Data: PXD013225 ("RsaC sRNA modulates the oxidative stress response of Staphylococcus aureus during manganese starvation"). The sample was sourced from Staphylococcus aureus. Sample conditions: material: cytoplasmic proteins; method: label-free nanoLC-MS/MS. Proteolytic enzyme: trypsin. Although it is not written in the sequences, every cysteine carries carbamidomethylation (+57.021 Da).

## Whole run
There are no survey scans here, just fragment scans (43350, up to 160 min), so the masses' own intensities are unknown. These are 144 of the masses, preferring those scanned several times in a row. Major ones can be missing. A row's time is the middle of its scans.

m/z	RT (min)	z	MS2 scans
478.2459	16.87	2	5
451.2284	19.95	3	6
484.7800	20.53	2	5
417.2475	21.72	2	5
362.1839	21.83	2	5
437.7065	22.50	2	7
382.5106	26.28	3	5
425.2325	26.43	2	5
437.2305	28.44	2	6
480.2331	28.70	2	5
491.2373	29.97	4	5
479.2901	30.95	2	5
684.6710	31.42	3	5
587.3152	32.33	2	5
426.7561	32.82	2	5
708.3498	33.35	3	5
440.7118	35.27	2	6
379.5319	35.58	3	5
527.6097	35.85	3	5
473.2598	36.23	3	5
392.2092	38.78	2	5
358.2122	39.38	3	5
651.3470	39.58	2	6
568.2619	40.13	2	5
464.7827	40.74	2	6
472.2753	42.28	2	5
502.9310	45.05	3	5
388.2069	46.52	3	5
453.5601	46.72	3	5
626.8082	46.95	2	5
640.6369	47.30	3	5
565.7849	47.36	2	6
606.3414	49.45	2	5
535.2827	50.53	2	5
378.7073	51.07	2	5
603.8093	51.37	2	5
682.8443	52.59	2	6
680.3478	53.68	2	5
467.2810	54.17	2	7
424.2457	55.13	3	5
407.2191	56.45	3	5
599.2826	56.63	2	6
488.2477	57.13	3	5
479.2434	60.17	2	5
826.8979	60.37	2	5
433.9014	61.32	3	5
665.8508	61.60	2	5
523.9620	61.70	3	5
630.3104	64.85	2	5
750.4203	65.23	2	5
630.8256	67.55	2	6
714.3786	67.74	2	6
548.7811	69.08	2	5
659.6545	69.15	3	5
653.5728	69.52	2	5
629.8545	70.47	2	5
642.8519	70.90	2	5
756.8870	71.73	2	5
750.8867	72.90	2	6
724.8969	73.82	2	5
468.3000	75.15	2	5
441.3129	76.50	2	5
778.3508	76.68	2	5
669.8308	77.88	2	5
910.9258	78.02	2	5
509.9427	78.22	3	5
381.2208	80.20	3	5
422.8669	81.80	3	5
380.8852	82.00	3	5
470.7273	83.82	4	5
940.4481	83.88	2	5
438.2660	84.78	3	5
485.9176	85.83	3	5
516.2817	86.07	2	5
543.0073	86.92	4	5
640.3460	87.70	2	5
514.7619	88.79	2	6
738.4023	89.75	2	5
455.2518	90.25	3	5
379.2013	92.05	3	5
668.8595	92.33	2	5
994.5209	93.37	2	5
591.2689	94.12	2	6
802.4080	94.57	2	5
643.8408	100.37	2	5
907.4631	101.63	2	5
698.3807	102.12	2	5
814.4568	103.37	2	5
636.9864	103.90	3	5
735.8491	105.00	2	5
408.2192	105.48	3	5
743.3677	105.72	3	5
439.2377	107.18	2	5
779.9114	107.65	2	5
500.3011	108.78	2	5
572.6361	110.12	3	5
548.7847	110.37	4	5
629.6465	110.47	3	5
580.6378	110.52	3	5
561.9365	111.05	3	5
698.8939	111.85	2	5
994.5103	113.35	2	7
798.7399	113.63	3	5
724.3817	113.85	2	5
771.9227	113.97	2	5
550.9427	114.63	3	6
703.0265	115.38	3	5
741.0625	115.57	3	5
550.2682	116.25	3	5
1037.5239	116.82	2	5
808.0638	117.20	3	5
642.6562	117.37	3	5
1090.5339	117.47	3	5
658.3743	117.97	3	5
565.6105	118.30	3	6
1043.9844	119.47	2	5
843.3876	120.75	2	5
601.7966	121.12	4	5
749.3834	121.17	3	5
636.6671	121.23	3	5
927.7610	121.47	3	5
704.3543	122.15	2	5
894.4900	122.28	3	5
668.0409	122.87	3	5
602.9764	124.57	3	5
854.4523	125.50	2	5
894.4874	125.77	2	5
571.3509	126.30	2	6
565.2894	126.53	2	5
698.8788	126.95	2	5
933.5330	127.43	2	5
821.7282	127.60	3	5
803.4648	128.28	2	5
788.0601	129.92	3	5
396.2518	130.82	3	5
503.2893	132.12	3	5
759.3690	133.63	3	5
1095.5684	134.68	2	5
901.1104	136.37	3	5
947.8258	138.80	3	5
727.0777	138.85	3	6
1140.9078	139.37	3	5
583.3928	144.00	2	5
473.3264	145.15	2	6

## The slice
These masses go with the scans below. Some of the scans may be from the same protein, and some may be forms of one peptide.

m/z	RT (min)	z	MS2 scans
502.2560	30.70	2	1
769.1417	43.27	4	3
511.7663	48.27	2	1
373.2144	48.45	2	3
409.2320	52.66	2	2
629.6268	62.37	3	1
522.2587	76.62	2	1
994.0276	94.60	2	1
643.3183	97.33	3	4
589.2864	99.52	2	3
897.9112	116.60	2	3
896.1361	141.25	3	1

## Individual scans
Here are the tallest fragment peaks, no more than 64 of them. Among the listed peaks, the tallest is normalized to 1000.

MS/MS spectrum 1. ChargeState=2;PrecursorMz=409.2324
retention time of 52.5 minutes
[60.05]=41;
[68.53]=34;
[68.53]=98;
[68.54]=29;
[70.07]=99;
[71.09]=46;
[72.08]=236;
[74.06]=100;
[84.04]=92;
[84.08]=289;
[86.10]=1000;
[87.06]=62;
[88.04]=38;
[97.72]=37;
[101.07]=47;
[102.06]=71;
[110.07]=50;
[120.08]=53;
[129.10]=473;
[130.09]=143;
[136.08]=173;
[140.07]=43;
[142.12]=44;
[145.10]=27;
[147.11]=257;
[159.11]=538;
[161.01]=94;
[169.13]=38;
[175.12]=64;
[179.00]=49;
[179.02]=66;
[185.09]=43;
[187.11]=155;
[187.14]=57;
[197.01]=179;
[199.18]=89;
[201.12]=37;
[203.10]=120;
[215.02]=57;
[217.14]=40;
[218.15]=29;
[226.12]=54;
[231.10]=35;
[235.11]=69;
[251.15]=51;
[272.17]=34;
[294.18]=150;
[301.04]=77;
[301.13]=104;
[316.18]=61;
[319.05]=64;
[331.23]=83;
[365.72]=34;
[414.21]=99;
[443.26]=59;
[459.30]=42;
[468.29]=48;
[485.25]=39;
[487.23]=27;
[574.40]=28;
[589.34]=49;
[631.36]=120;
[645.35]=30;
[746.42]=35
Ions assigned: 147.11 -> y(1) | 218.15 -> y(2) | 331.23 -> y(3) | 468.29 -> y(4) | 631.36 -> y(5) | 316.18 -> y(5)^2+ | 365.72 -> y(6)^2+ | 187.11 -> b(2) | 487.23 -> b(4) | 129.10 -> y(1)-H2O | 130.09 -> y(1)-NH3 | 201.12 -> y(2)-NH3 | 60.05 -> a(1) | 159.11 -> a(2) | 251.15 -> int HL | 301.13 -> int YH | 414.21 -> int YHL | 485.25 -> int YHLA | 72.08 -> imm. V | 84.08 -> imm. K-NH3 | 86.10 -> imm. L/I | 110.07 -> imm. H | 136.08 -> imm. Y
Leading candidate: SVYHLAK (prob. 99%)
Source protein: Glycerol-3-phosphate dehydrogenase [NAD(P)+] (gpsA, P64190)

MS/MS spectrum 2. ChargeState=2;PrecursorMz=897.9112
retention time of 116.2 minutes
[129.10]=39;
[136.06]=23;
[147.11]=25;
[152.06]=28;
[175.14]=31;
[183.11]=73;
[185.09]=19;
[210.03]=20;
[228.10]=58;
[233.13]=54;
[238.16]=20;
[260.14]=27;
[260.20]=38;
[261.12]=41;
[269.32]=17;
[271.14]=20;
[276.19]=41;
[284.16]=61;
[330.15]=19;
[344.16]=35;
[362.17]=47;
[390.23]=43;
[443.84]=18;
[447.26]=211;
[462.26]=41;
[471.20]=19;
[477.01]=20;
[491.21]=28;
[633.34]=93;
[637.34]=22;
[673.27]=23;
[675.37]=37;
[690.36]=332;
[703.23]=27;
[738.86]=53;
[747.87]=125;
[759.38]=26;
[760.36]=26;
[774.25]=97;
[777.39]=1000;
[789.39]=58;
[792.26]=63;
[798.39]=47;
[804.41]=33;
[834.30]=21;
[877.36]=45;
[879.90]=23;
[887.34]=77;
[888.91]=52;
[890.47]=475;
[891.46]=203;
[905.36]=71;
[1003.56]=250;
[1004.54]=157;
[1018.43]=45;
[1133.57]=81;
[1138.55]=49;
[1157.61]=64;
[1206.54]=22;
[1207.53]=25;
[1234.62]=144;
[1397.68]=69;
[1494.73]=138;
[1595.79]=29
Ions assigned: no assignments
Leading candidate: unknown
A peptide near this m/z would explain some peaks: VTTPYTEISENVSDIK (2+), giving 147.11 -> y(1) | 260.20 -> y(2) | 462.26 -> y(4) | 804.41 -> y(7) | 1133.57 -> y(10) | 1397.68 -> y(12) | 1494.73 -> y(13)

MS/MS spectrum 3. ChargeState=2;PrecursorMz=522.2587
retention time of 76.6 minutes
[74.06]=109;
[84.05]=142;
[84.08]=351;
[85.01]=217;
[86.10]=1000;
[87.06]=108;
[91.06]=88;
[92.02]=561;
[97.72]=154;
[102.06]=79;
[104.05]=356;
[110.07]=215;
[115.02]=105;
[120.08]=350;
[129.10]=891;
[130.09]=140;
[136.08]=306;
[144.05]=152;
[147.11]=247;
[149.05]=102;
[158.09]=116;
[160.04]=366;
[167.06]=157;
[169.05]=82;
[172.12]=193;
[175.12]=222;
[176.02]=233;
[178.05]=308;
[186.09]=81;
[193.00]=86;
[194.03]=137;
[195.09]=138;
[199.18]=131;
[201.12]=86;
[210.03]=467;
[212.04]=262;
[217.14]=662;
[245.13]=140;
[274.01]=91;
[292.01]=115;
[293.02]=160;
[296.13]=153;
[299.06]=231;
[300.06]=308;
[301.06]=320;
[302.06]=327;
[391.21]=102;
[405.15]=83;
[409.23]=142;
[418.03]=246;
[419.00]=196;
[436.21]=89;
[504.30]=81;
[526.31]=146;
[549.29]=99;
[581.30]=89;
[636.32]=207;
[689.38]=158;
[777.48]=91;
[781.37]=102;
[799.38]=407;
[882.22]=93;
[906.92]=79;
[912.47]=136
Ions assigned: 147.11 -> y(1) | 436.21 -> y(4) | 549.29 -> y(5) | 636.32 -> y(6) | 799.38 -> y(7) | 912.47 -> y(8) | 245.13 -> b(2) | 129.10 -> y(1)-H2O | 130.09 -> y(1)-NH3 | 781.37 -> y(7)-H2O | 217.14 -> a(2) | 84.08 -> imm. K-NH3 | 86.10 -> imm. L/I | 104.05 -> imm. M | 136.08 -> imm. Y
Leading candidate: MLYSLSSDK (prob. 99%)
Source protein: Gamma-aminobutyrate permease (QU38_13030, A0AA40JL94)

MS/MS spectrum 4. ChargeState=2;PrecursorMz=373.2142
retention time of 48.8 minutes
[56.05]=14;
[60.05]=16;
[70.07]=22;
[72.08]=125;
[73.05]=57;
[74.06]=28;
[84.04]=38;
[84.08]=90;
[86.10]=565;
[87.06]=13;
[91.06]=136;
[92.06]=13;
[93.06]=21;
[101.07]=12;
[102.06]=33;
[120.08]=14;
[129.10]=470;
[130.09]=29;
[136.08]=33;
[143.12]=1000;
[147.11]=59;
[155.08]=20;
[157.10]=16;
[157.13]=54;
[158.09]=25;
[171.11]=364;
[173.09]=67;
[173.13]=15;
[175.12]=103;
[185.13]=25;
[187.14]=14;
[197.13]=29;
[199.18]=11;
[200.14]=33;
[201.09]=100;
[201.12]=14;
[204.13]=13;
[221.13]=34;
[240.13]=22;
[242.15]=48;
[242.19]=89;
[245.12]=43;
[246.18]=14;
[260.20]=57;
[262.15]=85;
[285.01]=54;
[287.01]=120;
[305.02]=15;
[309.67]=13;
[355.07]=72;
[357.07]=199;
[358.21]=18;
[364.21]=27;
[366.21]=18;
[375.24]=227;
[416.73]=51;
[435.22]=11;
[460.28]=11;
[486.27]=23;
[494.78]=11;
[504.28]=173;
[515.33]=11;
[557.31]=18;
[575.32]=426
Ions assigned: 175.12 -> y(1) | 262.15 -> y(2) | 375.24 -> y(3) | 504.28 -> y(4) | 575.32 -> y(5) | 171.11 -> b(2) | 242.15 -> b(3) | 158.09 -> y(1)-NH3 | 245.12 -> y(2)-NH3 | 358.21 -> y(3)-NH3 | 486.27 -> y(4)-H2O | 557.31 -> y(5)-H2O | 143.12 -> a(2) | 364.21 -> p-H2O^2+ | 157.13 -> int LA-CO | 173.09 -> int AE-CO | 173.13 -> int IS-CO | 185.13 -> int LA | 201.09 -> int AE | 201.12 -> int IS | 60.05 -> imm. S | 84.04 -> imm. E-H2O | 86.10 -> imm. L/I | 102.06 -> imm. E
Leading candidate: GLAEISR (prob. 99%)
Source protein: Glycerol-3-phosphate dehydrogenase [NAD(P)+] (gpsA, P64190)

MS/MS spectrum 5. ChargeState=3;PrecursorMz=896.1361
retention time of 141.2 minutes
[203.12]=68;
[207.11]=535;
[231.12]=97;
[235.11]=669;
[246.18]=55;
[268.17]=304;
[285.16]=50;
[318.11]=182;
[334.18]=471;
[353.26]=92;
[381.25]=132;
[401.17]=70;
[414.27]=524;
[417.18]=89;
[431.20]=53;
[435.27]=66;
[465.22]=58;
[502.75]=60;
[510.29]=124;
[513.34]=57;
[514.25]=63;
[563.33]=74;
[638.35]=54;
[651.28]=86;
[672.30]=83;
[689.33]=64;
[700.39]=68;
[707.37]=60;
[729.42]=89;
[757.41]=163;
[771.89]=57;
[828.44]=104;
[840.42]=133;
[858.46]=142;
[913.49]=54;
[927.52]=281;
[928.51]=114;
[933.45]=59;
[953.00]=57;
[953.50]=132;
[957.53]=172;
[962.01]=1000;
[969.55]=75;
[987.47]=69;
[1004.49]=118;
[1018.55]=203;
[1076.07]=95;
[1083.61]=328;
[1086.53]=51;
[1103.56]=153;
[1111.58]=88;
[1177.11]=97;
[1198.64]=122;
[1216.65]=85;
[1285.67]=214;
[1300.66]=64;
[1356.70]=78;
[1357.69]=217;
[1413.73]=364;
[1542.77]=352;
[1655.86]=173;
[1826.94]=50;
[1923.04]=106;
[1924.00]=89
Ions assigned: 246.18 -> y(2) | 414.27 -> y(4) | 513.34 -> y(5) | 729.42 -> y(7) | 858.46 -> y(8) | 957.53 -> y(9) | 1300.66 -> y(12) | 1357.69 -> y(13) | 689.33 -> b(6) | 933.45 -> b(8) | 1004.49 -> b(9) | 1103.56 -> b(10) | 1216.65 -> b(11) | 672.30 -> b(6)-NH3 | 987.47 -> b(9)-NH3 | 1086.53 -> b(10)-NH3 | 1198.64 -> b(11)-H2O | 268.17 -> int VPA | 285.16 -> int IGN | 401.17 -> int LGDD
Leading candidate: QFIGNEPFAVLLGDDIVESEVPAVK (prob. 99%)
Source protein: UTP--glucose-1-phosphate uridylyltransferase (gtaB, Q99RD4)
Further peaks fit a co-eluting peptide: SFVMADLPGLIEGASDGVGLGHQFLR (3+), giving 235.11 -> b(2) | 334.18 -> b(3) | 435.27 -> y(3) | 465.22 -> b(4) | 563.33 -> y(4) | 651.28 -> b(6) | 700.39 -> y(5) | 757.41 -> y(6) | 927.52 -> y(8) | 1083.61 -> y(10) | 1285.67 -> y(12) | 1413.73 -> y(14) | 1542.77 -> y(15) | 1655.86 -> y(16)

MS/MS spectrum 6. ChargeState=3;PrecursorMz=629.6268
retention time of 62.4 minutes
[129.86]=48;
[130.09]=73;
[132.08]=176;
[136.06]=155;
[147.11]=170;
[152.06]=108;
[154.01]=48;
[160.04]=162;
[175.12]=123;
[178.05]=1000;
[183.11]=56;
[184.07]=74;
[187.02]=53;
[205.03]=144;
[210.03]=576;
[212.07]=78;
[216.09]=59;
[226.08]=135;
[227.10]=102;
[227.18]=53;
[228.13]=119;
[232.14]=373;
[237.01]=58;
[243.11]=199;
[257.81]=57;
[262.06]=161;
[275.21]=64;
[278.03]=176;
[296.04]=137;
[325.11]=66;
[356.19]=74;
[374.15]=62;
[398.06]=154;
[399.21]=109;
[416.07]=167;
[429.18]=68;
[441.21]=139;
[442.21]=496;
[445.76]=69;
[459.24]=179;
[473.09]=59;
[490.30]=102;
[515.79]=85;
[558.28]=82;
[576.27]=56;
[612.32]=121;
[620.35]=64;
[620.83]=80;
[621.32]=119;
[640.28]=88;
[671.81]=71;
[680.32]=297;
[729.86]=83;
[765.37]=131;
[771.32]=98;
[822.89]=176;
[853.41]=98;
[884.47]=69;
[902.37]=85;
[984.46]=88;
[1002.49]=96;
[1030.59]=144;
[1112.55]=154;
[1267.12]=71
Ions assigned: 147.11 -> y(1) | 275.21 -> y(2) | 490.30 -> y(4) | 1002.49 -> y(8) | 558.28 -> y(9)^2+ | 680.32 -> y(11)^2+ | 729.86 -> y(12)^2+ | 765.37 -> y(13)^2+ | 822.89 -> y(14)^2+ | 243.11 -> b(2) | 429.18 -> b(4) | 130.09 -> y(1)-NH3 | 984.46 -> y(8)-H2O | 671.81 -> y(11)-NH3^2+ | 226.08 -> b(2)-NH3
Leading candidate: NQDAVDELNTCHTNKK (prob. 99%)
Source protein: Glycerol-3-phosphate dehydrogenase [NAD(P)+] (gpsA, P64190)

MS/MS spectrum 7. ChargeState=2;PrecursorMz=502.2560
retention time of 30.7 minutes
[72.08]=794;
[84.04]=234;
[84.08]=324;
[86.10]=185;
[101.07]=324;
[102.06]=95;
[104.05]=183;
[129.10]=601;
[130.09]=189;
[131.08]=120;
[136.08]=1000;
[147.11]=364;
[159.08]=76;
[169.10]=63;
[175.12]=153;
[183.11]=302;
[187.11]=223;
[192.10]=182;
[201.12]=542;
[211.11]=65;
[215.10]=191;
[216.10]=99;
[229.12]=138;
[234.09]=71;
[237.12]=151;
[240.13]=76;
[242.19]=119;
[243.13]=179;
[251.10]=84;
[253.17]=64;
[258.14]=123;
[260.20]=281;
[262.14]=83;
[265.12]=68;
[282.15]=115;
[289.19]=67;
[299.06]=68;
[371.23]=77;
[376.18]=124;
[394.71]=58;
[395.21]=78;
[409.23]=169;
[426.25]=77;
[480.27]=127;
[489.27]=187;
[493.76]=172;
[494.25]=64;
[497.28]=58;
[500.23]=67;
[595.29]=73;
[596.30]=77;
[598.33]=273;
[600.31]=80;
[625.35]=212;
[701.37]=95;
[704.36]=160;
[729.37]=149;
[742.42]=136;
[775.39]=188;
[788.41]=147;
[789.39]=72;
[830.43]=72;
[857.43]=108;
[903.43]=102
Ions assigned: 147.11 -> y(1) | 262.14 -> y(2) | 376.18 -> y(3) | 489.27 -> y(4) | 704.36 -> y(6) | 775.39 -> y(7) | 229.12 -> b(2) | 129.10 -> y(1)-H2O | 130.09 -> y(1)-NH3 | 857.43 -> y(8)-NH3 | 211.11 -> b(2)-H2O | 282.15 -> b(3)-H2O | 102.06 -> a(1) | 201.12 -> a(2) | 240.13 -> int VAS-H2O | 258.14 -> int VAS | 72.08 -> imm. V | 84.04 -> imm. E-H2O | 84.08 -> imm. K-NH3 | 86.10 -> imm. L/I | 101.07 -> imm. Q
Leading candidate: EVASQINDK (prob. 99%)
Source protein: a variant or close relative of Glycerol-3-phosphate dehydrogenase [NAD(P)+] (gpsA, P64190)
Further peaks fit a co-eluting peptide: VDYGAAHAAK (2+), giving 215.10 -> b(2) | 289.19 -> y(3) | 426.25 -> y(4) | 497.28 -> y(5) | 625.35 -> y(7) | 788.41 -> y(8) | 903.43 -> y(9)

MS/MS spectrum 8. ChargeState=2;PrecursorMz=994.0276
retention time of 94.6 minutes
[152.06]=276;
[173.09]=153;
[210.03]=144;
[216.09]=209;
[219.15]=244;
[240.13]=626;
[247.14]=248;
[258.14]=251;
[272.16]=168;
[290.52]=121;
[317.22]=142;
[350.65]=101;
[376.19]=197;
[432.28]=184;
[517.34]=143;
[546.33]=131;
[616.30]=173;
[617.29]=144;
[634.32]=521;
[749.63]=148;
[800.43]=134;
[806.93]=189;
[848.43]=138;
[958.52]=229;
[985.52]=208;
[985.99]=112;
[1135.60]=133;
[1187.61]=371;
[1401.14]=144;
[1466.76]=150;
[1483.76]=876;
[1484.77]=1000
Ions assigned: 1187.61 -> y(12) | 1483.76 -> y(15) | 247.14 -> b(2) | 376.19 -> b(3) | 800.43 -> b(7) | 958.52 -> b(9) | 1466.76 -> y(15)-NH3 | 219.15 -> a(2) | 985.52 -> p-NH3^2+ | 1484.77 -> y(15) 13C
Leading candidate: FVEKPAQGTAPSNLAIMGR (prob. 90%)
Source protein: UTP--glucose-1-phosphate uridylyltransferase (gtaB, Q99RD4)

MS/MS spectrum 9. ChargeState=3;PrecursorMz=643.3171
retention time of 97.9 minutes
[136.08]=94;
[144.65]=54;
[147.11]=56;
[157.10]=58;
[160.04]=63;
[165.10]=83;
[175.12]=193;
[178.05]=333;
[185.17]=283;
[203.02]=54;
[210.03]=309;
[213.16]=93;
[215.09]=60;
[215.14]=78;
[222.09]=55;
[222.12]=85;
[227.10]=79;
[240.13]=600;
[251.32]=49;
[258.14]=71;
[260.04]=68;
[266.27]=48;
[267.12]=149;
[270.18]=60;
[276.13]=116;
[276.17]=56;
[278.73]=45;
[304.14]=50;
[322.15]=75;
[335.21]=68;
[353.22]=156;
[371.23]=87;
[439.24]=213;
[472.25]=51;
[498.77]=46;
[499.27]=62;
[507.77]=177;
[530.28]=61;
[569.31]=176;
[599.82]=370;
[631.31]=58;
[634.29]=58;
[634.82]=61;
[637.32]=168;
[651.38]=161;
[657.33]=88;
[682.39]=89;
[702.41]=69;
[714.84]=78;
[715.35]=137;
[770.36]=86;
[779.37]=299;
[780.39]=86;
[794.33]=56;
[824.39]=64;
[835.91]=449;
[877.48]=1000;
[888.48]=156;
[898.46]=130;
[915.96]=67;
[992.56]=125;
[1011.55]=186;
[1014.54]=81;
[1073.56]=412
Ions assigned: 175.12 -> y(1) | 276.17 -> y(2) | 651.38 -> y(5) | 877.48 -> y(7) | 439.24 -> y(7)^2+ | 1014.54 -> y(8) | 507.77 -> y(8)^2+ | 599.82 -> y(10)^2+ | 657.33 -> y(11)^2+ | 714.84 -> y(12)^2+ | 779.37 -> y(13)^2+ | 835.91 -> y(14)^2+ | 258.14 -> b(2) | 371.23 -> b(3) | 498.77 -> y(8)-H2O^2+ | 770.36 -> y(13)-H2O^2+ | 240.13 -> b(2)-H2O | 353.22 -> b(3)-H2O | 637.32 -> p-H2O^3+ | 185.17 -> int IV-CO | 213.16 -> int IV | 227.10 -> int PE | 304.14 -> int PSH-H2O | 322.15 -> int PSH | 136.08 -> imm. Y
Leading candidate: EKIEDDPSHPEYIVTR (prob. 99%)
Source protein: Transcriptional regulatory protein WalR (walR, Q9RDT5)
Further peaks fit a co-eluting peptide: FQLTDIPPAER (2+), giving 276.13 -> b(2) | 569.31 -> y(5) | 682.39 -> y(6) | 898.46 -> y(8) | 1011.55 -> y(9)

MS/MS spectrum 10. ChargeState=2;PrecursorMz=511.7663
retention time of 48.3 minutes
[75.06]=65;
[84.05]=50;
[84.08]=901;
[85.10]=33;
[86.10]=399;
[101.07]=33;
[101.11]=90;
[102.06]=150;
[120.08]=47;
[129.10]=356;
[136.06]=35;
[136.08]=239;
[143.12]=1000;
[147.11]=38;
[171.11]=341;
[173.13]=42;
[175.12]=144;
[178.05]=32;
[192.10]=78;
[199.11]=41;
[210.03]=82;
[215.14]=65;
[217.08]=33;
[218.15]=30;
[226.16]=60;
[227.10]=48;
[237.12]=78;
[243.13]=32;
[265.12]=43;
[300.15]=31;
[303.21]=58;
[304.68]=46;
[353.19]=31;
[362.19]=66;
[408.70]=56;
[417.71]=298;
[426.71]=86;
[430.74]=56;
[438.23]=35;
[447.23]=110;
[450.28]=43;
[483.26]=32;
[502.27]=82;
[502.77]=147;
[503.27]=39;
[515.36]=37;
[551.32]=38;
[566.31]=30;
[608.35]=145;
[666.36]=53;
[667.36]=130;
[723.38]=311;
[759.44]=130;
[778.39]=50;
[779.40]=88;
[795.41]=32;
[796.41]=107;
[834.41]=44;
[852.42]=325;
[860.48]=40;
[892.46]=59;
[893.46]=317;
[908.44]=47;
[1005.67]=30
Ions assigned: 175.12 -> y(1) | 303.21 -> y(2) | 450.28 -> y(3) | 551.32 -> y(4) | 608.35 -> y(5) | 304.68 -> y(5)^2+ | 723.38 -> y(6) | 362.19 -> y(6)^2+ | 852.42 -> y(7) | 426.71 -> y(7)^2+ | 483.26 -> y(8)^2+ | 171.11 -> b(2) | 300.15 -> b(3) | 353.19 -> y(6)-H2O^2+ | 834.41 -> y(7)-H2O | 417.71 -> y(7)-H2O^2+ | 143.12 -> a(2) | 215.14 -> int IE-CO | 243.13 -> int IE | 84.05 -> imm. E-H2O | 84.08 -> imm. K-NH3 | 86.10 -> imm. L/I | 101.11 -> imm. K | 102.06 -> imm. E | 120.08 -> imm. F
Leading candidate: GIEN(deam)GTFKR (prob. 99%)
Source protein: Glycerol-3-phosphate dehydrogenase [NAD(P)+] (gpsA, P64190)

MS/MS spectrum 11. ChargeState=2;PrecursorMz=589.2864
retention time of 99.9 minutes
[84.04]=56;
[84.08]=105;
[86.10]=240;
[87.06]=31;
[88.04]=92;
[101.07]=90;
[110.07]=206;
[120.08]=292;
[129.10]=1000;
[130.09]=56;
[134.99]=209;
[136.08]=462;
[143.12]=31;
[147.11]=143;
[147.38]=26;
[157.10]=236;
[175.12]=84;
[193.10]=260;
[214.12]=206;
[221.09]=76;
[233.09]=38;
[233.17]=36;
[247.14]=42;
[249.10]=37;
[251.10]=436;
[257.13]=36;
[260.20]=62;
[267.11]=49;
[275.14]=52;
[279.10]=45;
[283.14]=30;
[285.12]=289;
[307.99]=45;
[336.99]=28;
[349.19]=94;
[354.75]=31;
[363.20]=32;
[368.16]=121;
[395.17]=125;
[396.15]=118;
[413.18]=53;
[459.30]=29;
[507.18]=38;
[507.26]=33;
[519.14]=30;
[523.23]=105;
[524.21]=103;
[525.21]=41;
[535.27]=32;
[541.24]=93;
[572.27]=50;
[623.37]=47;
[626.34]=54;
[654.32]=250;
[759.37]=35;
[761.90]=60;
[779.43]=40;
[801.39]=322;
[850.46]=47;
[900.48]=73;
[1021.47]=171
Ions assigned: 285.12 -> y(2) | 413.18 -> y(3) | 541.24 -> y(4) | 654.32 -> y(5) | 801.39 -> y(6) | 1021.47 -> y(8) | 157.10 -> b(2) | 214.12 -> b(3) | 267.11 -> y(2)-H2O | 395.17 -> y(3)-H2O | 396.15 -> y(3)-NH3 | 523.23 -> y(4)-H2O | 524.21 -> y(4)-NH3 | 129.10 -> a(2) | 193.10 -> int GY-CO | 221.09 -> int GY | 257.13 -> int QQ | 368.16 -> int GYF | 507.26 -> int LQQH | 84.04 -> imm. E-H2O | 86.10 -> imm. L/I | 101.07 -> imm. Q | 110.07 -> imm. H | 120.08 -> imm. F | 136.08 -> imm. Y
Leading candidate: GVGYFLQQHE (prob. 99%)
Source protein: Transcriptional regulatory protein WalR (walR, Q9RDT5)

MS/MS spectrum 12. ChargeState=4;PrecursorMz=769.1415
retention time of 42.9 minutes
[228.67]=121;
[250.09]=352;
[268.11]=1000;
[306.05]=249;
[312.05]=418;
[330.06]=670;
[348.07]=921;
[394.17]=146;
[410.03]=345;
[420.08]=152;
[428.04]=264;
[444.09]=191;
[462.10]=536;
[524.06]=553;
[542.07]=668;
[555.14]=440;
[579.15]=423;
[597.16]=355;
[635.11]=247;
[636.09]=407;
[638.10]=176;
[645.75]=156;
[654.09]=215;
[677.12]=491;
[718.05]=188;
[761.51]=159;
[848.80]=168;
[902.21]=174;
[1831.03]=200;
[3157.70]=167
Ions assigned: no assignments
Leading candidate: unknown

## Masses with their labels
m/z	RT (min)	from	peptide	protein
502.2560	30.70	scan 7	EVASQINDK	a variant or close relative of gpsA
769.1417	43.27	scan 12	unknown	-
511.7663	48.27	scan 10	GIEN(deam)GTFKR	gpsA
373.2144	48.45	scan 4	GLAEISR	gpsA
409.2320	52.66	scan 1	SVYHLAK	gpsA
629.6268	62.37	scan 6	NQDAVDELNTCHTNKK	gpsA
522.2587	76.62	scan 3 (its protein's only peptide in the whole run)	MLYSLSSDK	Gamma-aminobutyrate permease (A0AA40JL94) (rests on one peptide)
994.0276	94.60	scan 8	FVEKPAQGTAPSNLAIMGR	gtaB
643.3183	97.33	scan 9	EKIEDDPSHPEYIVTR	walR
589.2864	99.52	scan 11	GVGYFLQQHE	walR
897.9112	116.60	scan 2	unknown	-
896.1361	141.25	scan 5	QFIGNEPFAVLLGDDIVESEVPAVK	gtaB

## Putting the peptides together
- Scans 1, 4, 6, 7 and 10: 5 peptides of Glycerol-3-phosphate dehydrogenase [NAD(P)+] (gpsA, P64190) or of its close relatives.
- Scans 5 and 8: 2 peptides of UTP--glucose-1-phosphate uridylyltransferase (gtaB, Q99RD4). These scans cover residues 119-143 and 188-206 of its 288 residues.
- Scans 9 and 11: 2 peptides of Transcriptional regulatory protein WalR (walR, Q9RDT5). These scans cover residues 207-222 and 224-233 of its 233 residues.